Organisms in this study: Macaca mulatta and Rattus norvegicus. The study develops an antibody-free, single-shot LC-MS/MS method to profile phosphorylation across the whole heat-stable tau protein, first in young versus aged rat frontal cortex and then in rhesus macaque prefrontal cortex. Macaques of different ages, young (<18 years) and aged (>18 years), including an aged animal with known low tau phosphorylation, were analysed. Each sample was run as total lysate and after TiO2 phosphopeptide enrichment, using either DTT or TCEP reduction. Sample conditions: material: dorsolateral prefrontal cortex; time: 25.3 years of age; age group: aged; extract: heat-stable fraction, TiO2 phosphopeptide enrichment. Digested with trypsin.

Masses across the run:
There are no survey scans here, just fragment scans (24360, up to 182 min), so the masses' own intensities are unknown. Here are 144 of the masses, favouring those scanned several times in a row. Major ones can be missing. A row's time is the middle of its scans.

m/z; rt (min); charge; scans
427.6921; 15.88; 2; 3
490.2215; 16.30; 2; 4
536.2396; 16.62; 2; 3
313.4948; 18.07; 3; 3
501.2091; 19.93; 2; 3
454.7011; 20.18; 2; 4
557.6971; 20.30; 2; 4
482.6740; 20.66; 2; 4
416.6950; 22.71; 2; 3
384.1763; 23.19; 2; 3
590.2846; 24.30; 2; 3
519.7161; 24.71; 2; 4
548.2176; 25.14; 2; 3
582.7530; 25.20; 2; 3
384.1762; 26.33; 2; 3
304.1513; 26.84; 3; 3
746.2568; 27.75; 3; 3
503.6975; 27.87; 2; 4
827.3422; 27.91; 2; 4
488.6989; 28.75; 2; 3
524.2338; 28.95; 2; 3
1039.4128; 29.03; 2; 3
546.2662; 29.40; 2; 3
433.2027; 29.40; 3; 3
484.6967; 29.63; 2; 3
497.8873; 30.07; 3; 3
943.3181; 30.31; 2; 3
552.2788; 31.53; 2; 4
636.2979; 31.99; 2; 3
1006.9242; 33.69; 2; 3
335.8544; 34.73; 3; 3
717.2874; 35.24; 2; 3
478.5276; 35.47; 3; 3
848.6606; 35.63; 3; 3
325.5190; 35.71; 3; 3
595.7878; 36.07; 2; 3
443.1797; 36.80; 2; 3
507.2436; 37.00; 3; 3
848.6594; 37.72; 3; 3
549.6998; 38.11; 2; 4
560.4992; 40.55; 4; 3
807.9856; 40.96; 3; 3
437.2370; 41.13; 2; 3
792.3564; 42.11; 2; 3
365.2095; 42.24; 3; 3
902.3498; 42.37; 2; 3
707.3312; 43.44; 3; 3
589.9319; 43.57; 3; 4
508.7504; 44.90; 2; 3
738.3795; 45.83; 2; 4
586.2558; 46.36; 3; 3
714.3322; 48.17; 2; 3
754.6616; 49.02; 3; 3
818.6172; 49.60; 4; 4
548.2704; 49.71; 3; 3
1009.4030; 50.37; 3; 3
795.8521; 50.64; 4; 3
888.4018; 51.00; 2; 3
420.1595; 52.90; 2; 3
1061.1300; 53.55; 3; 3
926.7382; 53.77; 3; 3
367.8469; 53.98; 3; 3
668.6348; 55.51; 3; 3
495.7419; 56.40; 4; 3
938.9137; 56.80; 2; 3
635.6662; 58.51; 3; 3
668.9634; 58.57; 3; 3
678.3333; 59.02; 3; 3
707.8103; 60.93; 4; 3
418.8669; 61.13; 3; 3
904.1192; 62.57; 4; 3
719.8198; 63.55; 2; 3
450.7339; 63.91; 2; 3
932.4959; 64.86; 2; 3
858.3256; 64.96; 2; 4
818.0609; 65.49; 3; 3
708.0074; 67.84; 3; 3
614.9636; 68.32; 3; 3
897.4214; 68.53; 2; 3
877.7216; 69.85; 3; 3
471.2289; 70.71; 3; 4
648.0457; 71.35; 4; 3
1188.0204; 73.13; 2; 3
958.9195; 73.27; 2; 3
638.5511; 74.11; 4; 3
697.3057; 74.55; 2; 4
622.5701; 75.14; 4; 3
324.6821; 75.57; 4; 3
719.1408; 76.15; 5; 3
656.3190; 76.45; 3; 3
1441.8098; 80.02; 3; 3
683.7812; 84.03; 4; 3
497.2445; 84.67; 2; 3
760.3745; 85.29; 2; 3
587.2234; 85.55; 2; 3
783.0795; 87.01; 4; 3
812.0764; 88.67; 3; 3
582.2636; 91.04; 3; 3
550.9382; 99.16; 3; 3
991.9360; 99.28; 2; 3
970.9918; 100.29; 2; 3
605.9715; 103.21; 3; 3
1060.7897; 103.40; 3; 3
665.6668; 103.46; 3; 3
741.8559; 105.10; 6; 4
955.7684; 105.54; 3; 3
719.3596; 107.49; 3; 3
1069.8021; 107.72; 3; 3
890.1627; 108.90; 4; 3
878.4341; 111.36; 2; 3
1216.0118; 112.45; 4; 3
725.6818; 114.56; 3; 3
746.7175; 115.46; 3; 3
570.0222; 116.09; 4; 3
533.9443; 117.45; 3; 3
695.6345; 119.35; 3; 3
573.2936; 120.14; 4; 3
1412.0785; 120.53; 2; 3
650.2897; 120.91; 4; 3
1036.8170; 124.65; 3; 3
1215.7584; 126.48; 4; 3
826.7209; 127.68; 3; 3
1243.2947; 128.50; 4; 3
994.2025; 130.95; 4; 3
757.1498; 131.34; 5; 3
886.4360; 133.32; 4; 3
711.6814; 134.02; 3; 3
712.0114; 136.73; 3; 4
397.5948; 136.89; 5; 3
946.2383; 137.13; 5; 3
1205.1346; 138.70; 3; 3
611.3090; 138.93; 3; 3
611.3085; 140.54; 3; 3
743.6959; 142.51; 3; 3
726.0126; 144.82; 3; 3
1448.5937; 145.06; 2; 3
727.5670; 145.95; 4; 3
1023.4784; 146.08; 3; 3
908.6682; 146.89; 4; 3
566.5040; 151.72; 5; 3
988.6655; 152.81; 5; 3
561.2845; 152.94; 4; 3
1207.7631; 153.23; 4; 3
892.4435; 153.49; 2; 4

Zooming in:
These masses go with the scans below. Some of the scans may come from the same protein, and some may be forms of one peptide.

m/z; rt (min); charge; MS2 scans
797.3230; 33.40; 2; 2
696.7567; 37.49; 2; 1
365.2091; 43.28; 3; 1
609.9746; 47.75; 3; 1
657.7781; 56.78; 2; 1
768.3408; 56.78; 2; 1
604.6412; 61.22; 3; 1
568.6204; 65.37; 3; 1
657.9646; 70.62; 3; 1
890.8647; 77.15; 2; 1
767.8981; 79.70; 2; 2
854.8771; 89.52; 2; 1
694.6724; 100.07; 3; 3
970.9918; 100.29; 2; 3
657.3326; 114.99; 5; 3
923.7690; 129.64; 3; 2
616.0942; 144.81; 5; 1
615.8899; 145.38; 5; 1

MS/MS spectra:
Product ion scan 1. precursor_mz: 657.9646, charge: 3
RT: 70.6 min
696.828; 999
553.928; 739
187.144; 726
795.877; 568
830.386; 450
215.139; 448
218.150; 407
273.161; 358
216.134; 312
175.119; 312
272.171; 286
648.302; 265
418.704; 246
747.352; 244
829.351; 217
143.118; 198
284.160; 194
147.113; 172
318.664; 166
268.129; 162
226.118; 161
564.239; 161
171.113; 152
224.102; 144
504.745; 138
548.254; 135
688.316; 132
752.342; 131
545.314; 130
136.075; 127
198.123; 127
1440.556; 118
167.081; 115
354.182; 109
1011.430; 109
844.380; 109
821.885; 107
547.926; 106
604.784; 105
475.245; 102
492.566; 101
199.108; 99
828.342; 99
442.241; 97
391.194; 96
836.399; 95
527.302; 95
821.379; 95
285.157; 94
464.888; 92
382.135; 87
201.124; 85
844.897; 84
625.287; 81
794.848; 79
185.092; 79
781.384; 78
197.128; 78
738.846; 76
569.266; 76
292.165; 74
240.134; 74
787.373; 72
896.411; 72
Assignments: {"136.075": "Imm-Y", "167.081": "int(PS-H2O)", "171.113": "int(PT-CO)", "175.119": "y1", "185.092": "int(PS)", "187.144": "a2", "197.128": "b2-H2O", "199.108": "int(PT)", "215.139": "b2", "273.161": "y4++", "284.160": "b3-H3PO4", "382.135": "b3", "504.745": "y8++", "527.302": "y4-H2O", "545.314": "y4", "569.266": "y9++", "604.784": "y10++", "648.302": "y11++", "688.316": "y12-NH3++", "696.828": "y12++", "747.352": "y13++", "795.877": "y14++", "830.386": "y15-H3PO4++"}
Match: TLS[Phospho]PTPSAEGYQDVRDR
Posterior probability: 0.99
Other candidates: none in contention
Source protein: Actin binding LIM protein 1 (ABLIM1, F6YH36)

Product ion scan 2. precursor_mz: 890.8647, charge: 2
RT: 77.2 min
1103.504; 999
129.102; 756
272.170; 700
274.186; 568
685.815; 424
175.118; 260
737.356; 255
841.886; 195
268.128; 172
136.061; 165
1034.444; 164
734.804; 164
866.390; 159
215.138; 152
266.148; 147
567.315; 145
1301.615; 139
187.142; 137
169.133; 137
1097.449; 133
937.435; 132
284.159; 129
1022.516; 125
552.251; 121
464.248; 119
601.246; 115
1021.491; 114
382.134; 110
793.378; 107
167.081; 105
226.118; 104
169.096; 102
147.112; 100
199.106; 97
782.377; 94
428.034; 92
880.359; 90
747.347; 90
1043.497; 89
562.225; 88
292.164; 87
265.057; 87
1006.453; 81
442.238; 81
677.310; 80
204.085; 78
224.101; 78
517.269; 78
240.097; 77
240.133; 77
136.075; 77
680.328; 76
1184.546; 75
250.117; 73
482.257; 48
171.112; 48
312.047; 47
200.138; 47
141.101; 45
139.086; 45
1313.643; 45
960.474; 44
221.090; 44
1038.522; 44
Against scan 1, the neutral mass is about 191.16 Da lighter. Shared peaks include scan 1's b2, b3 and y1. Moved by the same mass, divided by the ion's charge: scan 1's y12++ to 601.246 (y10++ here).
Assignments: {"136.075": "Imm-Y", "171.112": "int(PT-CO)", "175.118": "y1", "187.142": "a2", "199.106": "int(PT)", "215.138": "b2", "221.090": "int(GY)", "265.057": "int(S[Phospho]P)", "274.186": "y2", "284.159": "b3-H3PO4", "382.134": "b3", "482.257": "b5-H3PO4", "517.269": "y4", "552.251": "y10-H3PO4++", "562.225": "b5-H2O", "601.246": "y10++", "680.328": "y5", "734.804": "y13-H3PO4++", "737.356": "y6", "866.390": "y7", "937.435": "y8", "1006.453": "y9-H3PO4", "1103.504": "y10-H3PO4", "1301.615": "y12-H3PO4"}
Match: TLS[Phospho]PTPS[Phospho]AEGYQDVR
Posterior probability: 0.99
Other candidates: none in contention
Source protein: Actin binding LIM protein 1 (ABLIM1, F6YH36)

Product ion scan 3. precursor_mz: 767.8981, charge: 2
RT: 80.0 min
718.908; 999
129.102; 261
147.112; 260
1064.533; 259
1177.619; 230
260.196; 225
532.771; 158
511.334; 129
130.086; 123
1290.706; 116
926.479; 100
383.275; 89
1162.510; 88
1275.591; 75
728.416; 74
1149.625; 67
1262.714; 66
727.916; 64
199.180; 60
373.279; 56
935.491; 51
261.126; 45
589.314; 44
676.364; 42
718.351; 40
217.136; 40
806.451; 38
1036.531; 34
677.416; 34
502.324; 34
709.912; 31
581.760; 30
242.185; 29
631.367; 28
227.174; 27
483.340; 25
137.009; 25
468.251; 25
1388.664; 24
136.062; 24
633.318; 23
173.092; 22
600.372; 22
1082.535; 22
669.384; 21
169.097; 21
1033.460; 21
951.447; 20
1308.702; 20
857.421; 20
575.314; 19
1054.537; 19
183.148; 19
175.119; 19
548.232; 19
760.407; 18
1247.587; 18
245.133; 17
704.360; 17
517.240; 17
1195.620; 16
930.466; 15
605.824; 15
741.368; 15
Assignments: {"129.102": "y1-H2O", "130.086": "y1-NH3", "147.112": "y1", "199.180": "a2", "227.174": "b2", "242.185": "y2-H2O", "260.196": "y2", "373.279": "y3", "383.275": "b3", "468.251": "b8-H3PO4++", "483.340": "a4", "502.324": "y4", "511.334": "b4", "517.240": "b8++", "532.771": "b9-H3PO4++", "581.760": "b9++", "589.314": "b10-H3PO4++", "605.824": "y10-H3PO4++", "631.367": "y5", "718.908": "p-H3PO4++", "760.407": "y6", "806.451": "b7-H3PO4", "926.479": "y8-H3PO4", "935.491": "b8-H3PO4", "1033.460": "b8", "1054.537": "y9-H3PO4", "1064.533": "b9-H3PO4", "1162.510": "b9", "1177.619": "b10-H3PO4", "1275.591": "b10", "1290.706": "b11-H3PO4"}
Match: IIRQPS[Phospho]EEEIIK
Posterior probability: 0.99
Other candidates: none in contention
Source protein: Astrocytic phosphoprotein PEA-15 (Pea15, Q5U318, Rattus norvegicus)

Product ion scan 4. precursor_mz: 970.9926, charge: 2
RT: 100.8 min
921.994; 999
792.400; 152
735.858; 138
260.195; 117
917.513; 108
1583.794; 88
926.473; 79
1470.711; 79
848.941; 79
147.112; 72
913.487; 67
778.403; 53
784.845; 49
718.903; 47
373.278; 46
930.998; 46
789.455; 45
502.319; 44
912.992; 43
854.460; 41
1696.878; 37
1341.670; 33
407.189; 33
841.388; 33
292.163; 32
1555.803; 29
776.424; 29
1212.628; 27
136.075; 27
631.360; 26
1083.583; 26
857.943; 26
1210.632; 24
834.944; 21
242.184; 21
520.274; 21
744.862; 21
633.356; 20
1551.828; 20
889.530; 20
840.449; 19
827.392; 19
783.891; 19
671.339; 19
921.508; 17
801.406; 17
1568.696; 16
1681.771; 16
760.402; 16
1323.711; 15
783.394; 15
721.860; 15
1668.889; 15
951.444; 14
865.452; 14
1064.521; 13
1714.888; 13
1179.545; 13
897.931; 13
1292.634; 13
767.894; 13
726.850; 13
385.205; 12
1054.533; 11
Compared with scan 3, the neutral mass is about 406.19 Da heavier. Recurring here: that scan's y1, y2, y3, y4, y5 and y6. Moved by the same mass, divided by the ion's charge: that scan's b2 to 633.356 (b5 here), b3 to 789.455 (b6 here), b4 to 917.513 (b7 here), b9 to 1568.696 (b12 here), b9++ to 784.845 (b12++ here).
Assignments: {"136.075": "Imm-Y", "147.112": "y1", "242.184": "y2-H2O", "260.195": "y2", "292.163": "b2", "373.278": "y3", "407.189": "b3", "502.319": "y4", "520.274": "b4", "631.360": "y5", "633.356": "b5", "671.339": "b11-H3PO4++", "718.903": "y12-H3PO4++", "735.858": "b12-H3PO4++", "760.402": "y6", "767.894": "y12++", "784.845": "b12++", "789.455": "b6", "792.400": "b13-H3PO4++", "841.388": "b13++", "848.941": "b14-H3PO4++", "897.931": "b14++", "917.513": "b7", "921.994": "p-H3PO4++", "926.473": "y8-H3PO4", "1054.533": "y9-H3PO4", "1083.583": "b9-H3PO4", "1210.632": "y10-H3PO4", "1212.628": "b10-H3PO4", "1323.711": "y11-H3PO4", "1341.670": "b11-H3PO4", "1470.711": "b12-H3PO4", "1551.828": "y13-H3PO4", "1568.696": "b12", "1583.794": "b13-H3PO4", "1681.771": "b13", "1696.878": "b14-H3PO4"}
Match: YKDIIRQPS[Phospho]EEEIIK
Posterior probability: 0.98
Other candidates: none in contention
Source protein: Astrocytic phosphoprotein PEA-15 (Pea15, Q5U318, Rattus norvegicus)

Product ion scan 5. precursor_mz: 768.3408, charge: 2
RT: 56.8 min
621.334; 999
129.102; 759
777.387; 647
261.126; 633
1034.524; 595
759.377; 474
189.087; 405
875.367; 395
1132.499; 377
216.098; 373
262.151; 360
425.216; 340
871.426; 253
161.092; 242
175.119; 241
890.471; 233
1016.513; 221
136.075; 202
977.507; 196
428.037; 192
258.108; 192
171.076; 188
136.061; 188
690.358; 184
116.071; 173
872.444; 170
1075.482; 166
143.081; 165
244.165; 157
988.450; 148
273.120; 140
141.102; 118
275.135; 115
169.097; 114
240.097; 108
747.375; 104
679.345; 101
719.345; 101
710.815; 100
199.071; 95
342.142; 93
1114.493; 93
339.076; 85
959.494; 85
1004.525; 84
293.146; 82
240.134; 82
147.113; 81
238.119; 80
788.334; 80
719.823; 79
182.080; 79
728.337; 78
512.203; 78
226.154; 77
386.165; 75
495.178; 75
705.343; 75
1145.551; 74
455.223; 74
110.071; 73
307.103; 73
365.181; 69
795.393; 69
Assignments: {"136.075": "Imm-Y", "161.092": "a2", "171.076": "b2-H2O", "175.119": "y1", "189.087": "b2", "216.098": "int(SQ)", "258.108": "b3-H2O", "262.151": "y2", "273.120": "int(SQG)", "386.165": "b4-H2O", "425.216": "y3", "621.334": "y5", "690.358": "y6-H3PO4", "719.345": "p-H3PO4++", "777.387": "y7-H3PO4", "788.334": "y6", "875.367": "y7", "890.471": "y8-H3PO4", "977.507": "y9-H3PO4", "988.450": "y8", "1034.524": "y10-H3PO4", "1075.482": "y9", "1114.493": "y10-H2O", "1132.499": "y10"}
Match: STSQGSISS[Phospho]PVYSR
Posterior probability: 0.99
Other candidates: none in contention
Source protein: Actin binding LIM protein 1 (ABLIM1, F6YH36)

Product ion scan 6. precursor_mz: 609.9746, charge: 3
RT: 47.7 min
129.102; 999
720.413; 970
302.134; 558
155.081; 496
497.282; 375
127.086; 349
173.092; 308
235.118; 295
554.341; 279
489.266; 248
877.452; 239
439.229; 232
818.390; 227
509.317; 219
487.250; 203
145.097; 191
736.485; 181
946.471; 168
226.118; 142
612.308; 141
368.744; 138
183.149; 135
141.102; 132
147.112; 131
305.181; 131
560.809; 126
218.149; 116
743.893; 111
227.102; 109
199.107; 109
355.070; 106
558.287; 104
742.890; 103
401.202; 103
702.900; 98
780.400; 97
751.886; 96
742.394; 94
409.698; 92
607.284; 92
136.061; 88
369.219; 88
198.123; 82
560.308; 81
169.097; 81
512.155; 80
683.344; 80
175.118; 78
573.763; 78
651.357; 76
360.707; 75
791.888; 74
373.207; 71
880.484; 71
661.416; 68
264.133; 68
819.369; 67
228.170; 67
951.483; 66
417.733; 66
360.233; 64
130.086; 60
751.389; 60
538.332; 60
Assignments: {"129.102": "y1-H2O", "130.086": "y1-NH3", "147.112": "y1", "199.107": "a2", "227.102": "b2", "439.229": "y7++", "651.357": "y5", "743.893": "b14-H3PO4++", "780.400": "y6", "877.452": "y7", "951.483": "b9"}
Match: EPAPTTPKEPELT[Phospho]IPK
Posterior probability: 0.90
Other candidates: none in contention
Source protein: Proteoglycan 4 (Prg4, F1LRA5, Rattus norvegicus)

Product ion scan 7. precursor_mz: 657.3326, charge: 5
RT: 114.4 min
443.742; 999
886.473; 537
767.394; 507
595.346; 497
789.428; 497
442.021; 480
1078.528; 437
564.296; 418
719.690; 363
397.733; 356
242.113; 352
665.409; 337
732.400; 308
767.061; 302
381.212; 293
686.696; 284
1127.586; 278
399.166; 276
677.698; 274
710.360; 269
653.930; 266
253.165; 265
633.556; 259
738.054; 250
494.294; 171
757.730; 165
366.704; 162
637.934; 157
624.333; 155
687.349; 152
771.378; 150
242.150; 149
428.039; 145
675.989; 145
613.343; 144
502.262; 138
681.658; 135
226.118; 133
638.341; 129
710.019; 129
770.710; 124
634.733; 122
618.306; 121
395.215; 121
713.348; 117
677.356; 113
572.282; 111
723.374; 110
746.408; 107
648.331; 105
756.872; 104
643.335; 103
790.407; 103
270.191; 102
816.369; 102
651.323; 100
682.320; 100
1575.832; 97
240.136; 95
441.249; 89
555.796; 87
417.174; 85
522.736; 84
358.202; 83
Assignments: {"242.113": "int(PGS)", "253.165": "b2-NH3", "270.191": "b2", "366.704": "y6++", "381.212": "y3", "395.215": "y7++", "397.733": "b7-H3PO4++", "441.249": "b8-H3PO4++", "443.742": "y8++", "494.294": "y4", "564.296": "y11++", "572.282": "b14+++", "595.346": "y5", "653.930": "p-NH3^5", "681.658": "b18+++", "732.400": "y6", "770.710": "b21+++", "789.428": "y7", "886.473": "y8", "1078.528": "b19++", "1127.586": "y11"}
Match: LRPTRTS[Phospho]SESIYSRPGSSIPGSPGHTIYAK
Posterior probability: 0.35
Other candidates: LRPTRTSS[Phospho]ESIYSRPGSSIPGSPGHTIYAK - 0.15; LRPT[Phospho]RTSSESIYSRPGSSIPGSPGHTIYAK - 0.15; LRPTRT[Phospho]SSESIYSRPGSSIPGSPGHTIYAK - 0.15; something unlisted - 0.20
The doubt is over which residue is modified.
Source protein: Actin binding LIM protein 1 (ABLIM1, F6YH36), if the peptide is right

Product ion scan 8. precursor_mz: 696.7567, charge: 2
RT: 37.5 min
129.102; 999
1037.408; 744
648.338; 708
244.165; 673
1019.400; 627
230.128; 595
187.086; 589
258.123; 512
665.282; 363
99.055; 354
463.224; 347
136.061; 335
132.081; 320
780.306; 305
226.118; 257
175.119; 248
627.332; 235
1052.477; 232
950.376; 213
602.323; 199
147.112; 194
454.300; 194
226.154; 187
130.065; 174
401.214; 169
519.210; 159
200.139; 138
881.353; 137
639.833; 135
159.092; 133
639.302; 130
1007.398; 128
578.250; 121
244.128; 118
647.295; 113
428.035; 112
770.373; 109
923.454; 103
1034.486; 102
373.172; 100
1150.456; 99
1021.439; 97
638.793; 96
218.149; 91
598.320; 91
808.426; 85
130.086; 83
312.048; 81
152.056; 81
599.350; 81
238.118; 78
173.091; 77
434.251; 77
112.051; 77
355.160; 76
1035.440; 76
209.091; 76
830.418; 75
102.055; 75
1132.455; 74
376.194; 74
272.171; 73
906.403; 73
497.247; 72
Assignments: {"159.092": "Imm-W", "175.119": "y1", "230.128": "a2", "258.123": "b2", "376.194": "y3", "463.224": "y4", "519.210": "y10-H3PO4++", "578.250": "y5", "665.282": "y6", "780.306": "y7", "881.353": "y8", "950.376": "y9-H3PO4", "1037.408": "y10-H3PO4"}
Match: AWSS[Phospho]TDSDSSNR
Posterior probability: 0.95
Other candidates: none in contention
Source protein: cAMP regulated phosphoprotein 21 (ARPP21, F7DCJ5)

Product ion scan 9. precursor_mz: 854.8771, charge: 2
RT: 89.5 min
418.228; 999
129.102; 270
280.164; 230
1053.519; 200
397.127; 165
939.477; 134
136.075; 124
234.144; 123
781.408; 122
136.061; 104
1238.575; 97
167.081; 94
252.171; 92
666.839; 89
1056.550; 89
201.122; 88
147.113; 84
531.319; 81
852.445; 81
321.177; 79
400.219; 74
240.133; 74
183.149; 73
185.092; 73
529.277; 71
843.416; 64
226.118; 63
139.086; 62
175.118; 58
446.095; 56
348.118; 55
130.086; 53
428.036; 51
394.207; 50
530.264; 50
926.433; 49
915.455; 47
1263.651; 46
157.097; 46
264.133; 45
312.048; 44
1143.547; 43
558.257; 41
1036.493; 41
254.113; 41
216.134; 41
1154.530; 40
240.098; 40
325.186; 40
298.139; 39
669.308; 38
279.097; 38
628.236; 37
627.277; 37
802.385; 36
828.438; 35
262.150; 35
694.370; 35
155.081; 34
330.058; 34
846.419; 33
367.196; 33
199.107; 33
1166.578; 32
Assignments: {"129.102": "y1-H2O", "130.086": "y1-NH3", "136.075": "Imm-Y", "147.113": "y1", "157.097": "int(PS-CO)", "167.081": "int(PS-H2O)", "185.092": "int(PS)", "216.134": "y2-H2O", "234.144": "y2", "279.097": "b2", "321.177": "y3", "325.186": "int(PIN)", "348.118": "b3-H3PO4", "400.219": "y4-H2O", "418.228": "y4", "446.095": "b3", "531.319": "y5", "558.257": "b5-H3PO4", "666.839": "y13-H3PO4++", "694.370": "y6", "781.408": "y7", "852.445": "y8", "939.477": "y9", "1036.493": "y10-NH3", "1053.519": "y10", "1263.651": "y12"}
Match: YDS[Phospho]PINSASYIPSSK
Posterior probability: 0.99
Other candidates: none in contention
Source protein: Actin binding LIM protein 1 (ABLIM1, F6YH36)

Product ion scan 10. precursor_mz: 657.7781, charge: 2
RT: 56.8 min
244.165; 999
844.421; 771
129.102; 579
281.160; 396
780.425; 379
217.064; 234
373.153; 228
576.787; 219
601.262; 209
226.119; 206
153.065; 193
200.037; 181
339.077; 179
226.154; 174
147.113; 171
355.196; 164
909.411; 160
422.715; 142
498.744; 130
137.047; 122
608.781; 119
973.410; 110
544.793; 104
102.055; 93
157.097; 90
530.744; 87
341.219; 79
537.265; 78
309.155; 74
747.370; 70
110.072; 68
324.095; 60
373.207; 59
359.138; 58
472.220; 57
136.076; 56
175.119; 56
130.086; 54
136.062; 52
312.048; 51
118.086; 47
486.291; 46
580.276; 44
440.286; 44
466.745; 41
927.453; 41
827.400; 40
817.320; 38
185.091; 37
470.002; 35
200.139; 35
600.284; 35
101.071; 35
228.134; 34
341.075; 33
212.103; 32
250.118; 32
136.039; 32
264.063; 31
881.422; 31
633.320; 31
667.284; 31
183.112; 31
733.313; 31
Assignments: {"102.055": "Imm-E", "129.102": "a2", "130.086": "y1-NH3", "147.113": "y1", "157.097": "b2", "212.103": "int(PN)", "226.119": "b3-H3PO4", "226.154": "y2-H2O", "244.165": "y2", "324.095": "b3", "355.196": "y3-H2O", "359.138": "int(M[Oxidation]PN)", "373.153": "b4-H3PO4", "373.207": "y3", "422.715": "y7++", "472.220": "int(PNM[Oxidation]L)", "486.291": "y4", "530.744": "y9-H3PO4++", "580.276": "y10-H3PO4++", "601.262": "int(PNM[Oxidation]LE)", "633.320": "y5", "747.370": "y6", "780.425": "y7-CH4SO", "827.400": "y7-NH3", "844.421": "y7", "927.453": "y8-CH4SO", "973.410": "b9-H3PO4"}
Match: GVS[Phospho]M[Oxidation]PNM[Oxidation]LEPK
Posterior probability: 0.99
Other candidates: none in contention
Source protein: Actin binding LIM protein 1 (ABLIM1, F6YH36)

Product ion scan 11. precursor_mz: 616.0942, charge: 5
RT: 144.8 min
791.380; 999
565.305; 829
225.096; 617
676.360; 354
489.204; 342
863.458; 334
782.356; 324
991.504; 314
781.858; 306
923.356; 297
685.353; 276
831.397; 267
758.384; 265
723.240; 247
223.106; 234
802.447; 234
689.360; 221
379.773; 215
Assignments: {"225.096": "b2", "489.204": "b4", "565.305": "y4", "758.384": "y12++", "863.458": "y7"}
Match: HSYTPTTSRS[Phospho]PQHFHRPDQGINIYR via the M+1 peak
Posterior probability: 0.35
Other candidates: HSYTPTTS[Phospho]RSPQHFHRPDQGINIYR via the M+1 peak - 0.10; HSYTPT[Phospho]TSRSPQHFHRPDQGINIYR via the M+1 peak - 0.05; HSYTPTT[Phospho]SRSPQHFHRPDQGINIYR via the M+1 peak - 0.05; something unlisted - 0.45
The doubt is over which residue is modified.
Source protein: a variant or close relative of Actin binding LIM protein 1 (ABLIM1, F6YH36), if the peptide is right

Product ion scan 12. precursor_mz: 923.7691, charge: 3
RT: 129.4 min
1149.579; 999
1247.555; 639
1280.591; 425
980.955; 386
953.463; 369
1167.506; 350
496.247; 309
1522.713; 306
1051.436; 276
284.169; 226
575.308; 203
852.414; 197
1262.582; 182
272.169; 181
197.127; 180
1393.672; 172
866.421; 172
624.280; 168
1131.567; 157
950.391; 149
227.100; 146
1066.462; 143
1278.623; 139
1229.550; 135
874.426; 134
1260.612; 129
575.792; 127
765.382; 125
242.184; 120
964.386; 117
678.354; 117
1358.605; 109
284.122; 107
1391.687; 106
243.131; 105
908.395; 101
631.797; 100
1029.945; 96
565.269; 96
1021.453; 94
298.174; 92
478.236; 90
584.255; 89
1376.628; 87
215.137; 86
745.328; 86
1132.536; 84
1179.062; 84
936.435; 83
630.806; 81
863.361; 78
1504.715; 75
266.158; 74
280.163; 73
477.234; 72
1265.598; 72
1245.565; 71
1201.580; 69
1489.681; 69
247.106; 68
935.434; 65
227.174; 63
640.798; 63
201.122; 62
Assignments: {"197.127": "int(PV)", "201.122": "int(VT)", "215.137": "int(TL)", "227.100": "int(EP)", "227.174": "int(LL)", "242.184": "b2", "243.131": "int(LE)", "266.158": "y2-H2O", "280.163": "int(PVT-H2O)", "284.169": "y2", "298.174": "int(PVT)", "477.234": "y9-H3PO4++", "478.236": "y4-H2O", "496.247": "y4", "565.269": "y5-H3PO4", "584.255": "b11++", "624.280": "y11++", "631.797": "b12-H2O++", "640.798": "b12++", "678.354": "y6-H3PO4", "745.328": "b7", "765.382": "y7-H3PO4", "852.414": "y15++", "863.361": "y7", "908.395": "b8", "950.391": "y8", "953.463": "y9-H3PO4", "1051.436": "y9", "1066.462": "b10", "1149.579": "y11-H3PO4", "1167.506": "b11", "1229.550": "y11-H2O", "1247.555": "y11", "1262.582": "b12-H2O", "1278.623": "y12-H3PO4", "1280.591": "b12", "1393.672": "b13", "1489.681": "y13", "1504.715": "b14-H2O", "1522.713": "b14"}
Match: LKSEGDDYSATLLEPVTSSLS[Phospho]PDHK
Posterior probability: 0.99
Other candidates: none in contention
Source protein: PALM2 and AKAP2 fusion (PALM2AKAP2, F7C0F7)

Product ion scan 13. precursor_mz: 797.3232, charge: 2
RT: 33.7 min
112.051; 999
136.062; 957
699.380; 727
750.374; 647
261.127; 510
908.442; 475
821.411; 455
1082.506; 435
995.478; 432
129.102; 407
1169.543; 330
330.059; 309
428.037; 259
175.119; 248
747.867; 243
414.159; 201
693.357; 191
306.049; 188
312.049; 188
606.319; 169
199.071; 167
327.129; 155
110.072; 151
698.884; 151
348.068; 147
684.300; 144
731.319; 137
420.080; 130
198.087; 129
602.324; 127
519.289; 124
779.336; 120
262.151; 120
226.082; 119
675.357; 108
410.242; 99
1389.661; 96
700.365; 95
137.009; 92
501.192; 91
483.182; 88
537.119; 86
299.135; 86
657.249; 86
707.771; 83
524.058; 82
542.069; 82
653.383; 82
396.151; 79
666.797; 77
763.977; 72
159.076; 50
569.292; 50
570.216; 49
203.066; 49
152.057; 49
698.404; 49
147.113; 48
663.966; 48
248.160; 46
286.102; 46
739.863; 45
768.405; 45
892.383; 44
Assignments: {"175.119": "y1", "198.087": "b3-H3PO4", "262.151": "y2", "327.129": "b4-H3PO4", "414.159": "b5-H3PO4", "501.192": "b6-H3PO4", "519.289": "y5", "606.319": "y6", "684.300": "y15-H3PO4++", "693.357": "y7", "750.374": "y8", "821.411": "y9", "908.442": "y10", "995.478": "y11", "1082.506": "y12", "1169.543": "y13"}
Match: AGS[Phospho]ESSSSAGSSGSLSR
Posterior probability: 0.98
Other candidates: none in contention
Source protein: cAMP regulated phosphoprotein 21 (ARPP21, F7DCJ5)

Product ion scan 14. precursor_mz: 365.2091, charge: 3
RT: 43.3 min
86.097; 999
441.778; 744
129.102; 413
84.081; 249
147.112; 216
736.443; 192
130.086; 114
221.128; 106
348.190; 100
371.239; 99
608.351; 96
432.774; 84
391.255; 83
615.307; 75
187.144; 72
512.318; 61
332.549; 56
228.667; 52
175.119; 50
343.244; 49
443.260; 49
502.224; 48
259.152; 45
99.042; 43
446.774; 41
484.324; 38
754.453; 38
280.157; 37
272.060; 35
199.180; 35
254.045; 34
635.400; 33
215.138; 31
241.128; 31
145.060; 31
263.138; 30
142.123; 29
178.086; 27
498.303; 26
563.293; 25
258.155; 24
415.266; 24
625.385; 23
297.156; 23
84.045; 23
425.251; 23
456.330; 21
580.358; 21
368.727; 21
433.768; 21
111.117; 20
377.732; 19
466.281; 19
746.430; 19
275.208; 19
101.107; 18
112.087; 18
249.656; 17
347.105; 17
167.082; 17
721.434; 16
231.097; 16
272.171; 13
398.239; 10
Assignments: {"84.081": "Imm-K-NH3", "86.097": "Imm-L/I", "101.107": "Imm-K", "112.087": "Imm-R-NH3", "129.102": "y1-H2O", "130.086": "y1-NH3", "147.112": "y1", "187.144": "a2", "215.138": "b2", "258.155": "int(TR)", "275.208": "y2", "332.549": "p-H3PO4+++", "343.244": "a3", "371.239": "b3", "391.255": "y7-H3PO4++", "415.266": "y4-H3PO4", "441.778": "y8-H3PO4++", "456.330": "a4", "484.324": "b4", "512.318": "y5-H3PO4", "721.434": "b7-H3PO4"}
Match: LTRIPS[Phospho]AKK
Posterior probability: 0.99
Other candidates: none in contention
Source protein: Astrocytic phosphoprotein PEA-15 (Pea15, Q5U318, Rattus norvegicus)

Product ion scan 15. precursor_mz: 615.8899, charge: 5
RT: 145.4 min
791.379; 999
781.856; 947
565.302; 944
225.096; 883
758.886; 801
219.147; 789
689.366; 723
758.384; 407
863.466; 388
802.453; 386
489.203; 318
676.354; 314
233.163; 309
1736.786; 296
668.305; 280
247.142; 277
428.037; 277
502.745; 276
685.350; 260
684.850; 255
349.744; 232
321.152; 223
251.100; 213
Assignments: {"225.096": "b2", "321.152": "y2-NH3", "489.203": "b4", "565.302": "y4", "684.850": "y11++", "685.350": "y11++ isotope", "758.384": "y12++", "863.466": "y7"}
Match: HSYTPTTSRS[Phospho]PQHFHRPDQGINIYR
Posterior probability: 0.55
Other candidates: HSYTPTTS[Phospho]RSPQHFHRPDQGINIYR - 0.15; HSYTPT[Phospho]TSRSPQHFHRPDQGINIYR - 0.10; HSYTPTT[Phospho]SRSPQHFHRPDQGINIYR - 0.05; something unlisted - 0.15
The doubt is over which residue is modified.
Source protein: a variant or close relative of Actin binding LIM protein 1 (ABLIM1, F6YH36)

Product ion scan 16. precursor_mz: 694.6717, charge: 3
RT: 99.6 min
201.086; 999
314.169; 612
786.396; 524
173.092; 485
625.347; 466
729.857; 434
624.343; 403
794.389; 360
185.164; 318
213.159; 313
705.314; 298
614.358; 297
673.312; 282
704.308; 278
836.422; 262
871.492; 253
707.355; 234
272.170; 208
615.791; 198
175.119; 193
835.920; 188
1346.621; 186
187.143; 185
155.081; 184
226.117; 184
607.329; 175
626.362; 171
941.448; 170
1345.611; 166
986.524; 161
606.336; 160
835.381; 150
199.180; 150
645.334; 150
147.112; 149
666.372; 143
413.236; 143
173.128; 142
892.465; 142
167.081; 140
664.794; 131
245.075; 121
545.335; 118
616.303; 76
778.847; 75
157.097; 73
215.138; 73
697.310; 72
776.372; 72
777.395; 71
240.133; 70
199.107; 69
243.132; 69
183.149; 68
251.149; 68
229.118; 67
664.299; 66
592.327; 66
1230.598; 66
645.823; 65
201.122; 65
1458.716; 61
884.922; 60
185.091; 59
Assignments: {"147.112": "y1", "173.092": "a2", "185.164": "int(LV-CO)", "201.086": "b2", "201.122": "int(ID-CO)", "213.159": "int(LV)", "215.138": "int(EL-CO)", "229.118": "int(ID)", "243.132": "int(EL)", "245.075": "int(DE)", "314.169": "b3", "413.236": "b4", "545.335": "y4", "614.358": "y5-H3PO4", "615.791": "y10-H3PO4++", "664.794": "y10++", "673.312": "y11-H3PO4++", "729.857": "y12-H3PO4++", "778.847": "y12++", "786.396": "y13-H3PO4++", "835.381": "y13++", "835.920": "y14-H3PO4++", "836.422": "y14-H3PO4++ isotope", "871.492": "y7-H3PO4", "884.922": "y14++", "892.465": "y15-H3PO4++", "941.448": "y15++", "986.524": "y8-H3PO4", "1230.598": "y10-H3PO4", "1345.611": "y11-H3PO4", "1346.621": "y11-H3PO4 isotope", "1458.716": "y12-H3PO4"}
Match: AELVLIDEDDEKS[Phospho]LREK
Posterior probability: 0.99
Other candidates: none in contention
Source protein: PALM2 and AKAP2 fusion (PALM2AKAP2, F7C0F7)

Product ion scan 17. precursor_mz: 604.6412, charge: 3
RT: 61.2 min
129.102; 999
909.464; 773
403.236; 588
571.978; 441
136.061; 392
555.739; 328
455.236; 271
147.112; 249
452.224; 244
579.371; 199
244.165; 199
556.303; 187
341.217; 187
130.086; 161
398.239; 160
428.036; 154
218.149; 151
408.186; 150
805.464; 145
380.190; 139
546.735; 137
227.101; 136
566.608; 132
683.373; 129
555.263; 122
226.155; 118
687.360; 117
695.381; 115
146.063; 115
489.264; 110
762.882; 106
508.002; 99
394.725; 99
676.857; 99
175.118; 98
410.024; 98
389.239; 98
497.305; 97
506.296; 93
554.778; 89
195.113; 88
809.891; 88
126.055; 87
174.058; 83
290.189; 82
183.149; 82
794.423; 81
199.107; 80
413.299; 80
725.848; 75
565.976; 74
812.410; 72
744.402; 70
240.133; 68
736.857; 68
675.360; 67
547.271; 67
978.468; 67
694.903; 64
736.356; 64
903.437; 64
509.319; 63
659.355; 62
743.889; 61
Assignments: {"129.102": "y1-H2O", "130.086": "y1-NH3", "147.112": "y1", "195.113": "int(PP)", "199.107": "int(PE-CO)", "226.155": "y2-H2O", "227.101": "int(PE)", "244.165": "y2", "290.189": "b5-H3PO4++", "341.217": "y3", "398.239": "y4", "403.236": "b7-H3PO4++", "413.299": "b3", "452.224": "b7++", "455.236": "y9++", "497.305": "y5", "571.978": "p-H3PO4+++", "579.371": "b5-H3PO4", "683.373": "y7", "687.360": "b13-H3PO4++", "736.356": "b13++", "736.857": "b13++ isotope", "805.464": "b7-H3PO4", "812.410": "y8", "903.437": "b7", "909.464": "y9"}
Match: KRKPS[Phospho]PEPEGEVGPPK
Posterior probability: 0.99
Other candidates: none in contention
Source protein: Interferon regulatory factor 2 binding protein 2 (IRF2BP2, H9Z8K7)

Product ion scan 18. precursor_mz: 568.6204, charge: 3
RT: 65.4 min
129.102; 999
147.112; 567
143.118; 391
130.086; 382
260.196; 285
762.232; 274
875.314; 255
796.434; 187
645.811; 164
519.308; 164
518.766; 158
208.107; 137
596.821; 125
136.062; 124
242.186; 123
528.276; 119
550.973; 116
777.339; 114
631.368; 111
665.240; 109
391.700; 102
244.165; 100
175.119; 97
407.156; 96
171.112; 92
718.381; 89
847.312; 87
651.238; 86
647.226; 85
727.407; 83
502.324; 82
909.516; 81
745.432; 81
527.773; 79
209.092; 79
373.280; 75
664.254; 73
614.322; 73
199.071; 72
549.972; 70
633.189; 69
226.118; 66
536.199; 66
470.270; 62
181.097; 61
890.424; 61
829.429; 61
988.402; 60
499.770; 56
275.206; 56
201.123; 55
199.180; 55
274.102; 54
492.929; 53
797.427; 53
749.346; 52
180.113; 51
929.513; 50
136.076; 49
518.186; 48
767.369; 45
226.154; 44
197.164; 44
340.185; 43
Assignments: {"129.102": "y1-H2O", "130.086": "y1-NH3", "143.118": "a2", "147.112": "y1", "171.112": "b2", "275.206": "y2", "340.185": "int(PIE)", "499.770": "y9-H3PO4++", "596.821": "y11-H3PO4++", "645.811": "y11++", "718.381": "y13-H3PO4++", "727.407": "y6-H2O", "745.432": "y6", "767.369": "y13++", "929.513": "y8"}
Match: AVDKPPS[Phospho]PSPIEMKK
Posterior probability: 0.90
Other candidates: AVDKPPSPS[Phospho]PIEMKK - 0.10
The doubt is over which residue is modified.
Source protein: BCL11 transcription factor A (BCL11A, A0A5F8AA68)

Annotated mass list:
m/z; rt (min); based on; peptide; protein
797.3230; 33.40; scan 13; AGS[Phospho]ESSSSAGSSGSLSR; ARPP21
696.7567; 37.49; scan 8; AWSS[Phospho]TDSDSSNR; ARPP21
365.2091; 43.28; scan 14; LTRIPS[Phospho]AKK; Pea15
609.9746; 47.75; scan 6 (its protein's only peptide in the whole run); EPAPTTPKEPELT[Phospho]IPK; Prg4 (rests on one peptide)
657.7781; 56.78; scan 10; GVS[Phospho]M[Oxidation]PNM[Oxidation]LEPK; ABLIM1
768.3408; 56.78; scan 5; STSQGSISS[Phospho]PVYSR; ABLIM1
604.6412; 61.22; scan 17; KRKPS[Phospho]PEPEGEVGPPK; IRF2BP2
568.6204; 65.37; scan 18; AVDKPPS[Phospho]PSPIEMKK (site uncertain); BCL11A
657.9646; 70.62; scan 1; TLS[Phospho]PTPSAEGYQDVRDR; ABLIM1
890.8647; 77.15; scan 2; TLS[Phospho]PTPS[Phospho]AEGYQDVR; ABLIM1
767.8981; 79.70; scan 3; IIRQPS[Phospho]EEEIIK; Pea15
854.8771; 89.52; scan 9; YDS[Phospho]PINSASYIPSSK; ABLIM1
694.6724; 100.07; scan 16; AELVLIDEDDEKS[Phospho]LREK; PALM2AKAP2
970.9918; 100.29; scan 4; YKDIIRQPS[Phospho]EEEIIK; Pea15
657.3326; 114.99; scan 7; LRPTRTS[Phospho]SESIYSRPGSSIPGSPGHTIYAK (only a guess); ABLIM1, if the peptide is right
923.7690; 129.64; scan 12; LKSEGDDYSATLLEPVTSSLS[Phospho]PDHK; PALM2AKAP2
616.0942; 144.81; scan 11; HSYTPTTSRS[Phospho]PQHFHRPDQGINIYR via the M+1 peak (only a guess); a variant or close relative of ABLIM1, if the peptide is right
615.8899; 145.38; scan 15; HSYTPTTSRS[Phospho]PQHFHRPDQGINIYR (site uncertain); a variant or close relative of ABLIM1

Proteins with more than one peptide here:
- Scans 1, 2, 5, 9, 10 and 15: 6 peptides of Actin binding LIM protein 1 (ABLIM1, F6YH36) or of its close relatives. Scans 7 and 11 may belong here too.
- Scans 3, 4 and 14: 3 peptides of Astrocytic phosphoprotein PEA-15 (Pea15, Q5U318, Rattus norvegicus). These scans cover residues 99-122 of its 130 residues.
- Scans 8 and 13: 2 peptides of cAMP regulated phosphoprotein 21 (ARPP21, F7DCJ5). These scans cover residues 361-372 and 408-424 of its 847 residues.
- Scans 12 and 16: 2 peptides of PALM2 and AKAP2 fusion (PALM2AKAP2, F7C0F7). These scans cover residues 338-354 and 438-462 of its 1328 residues.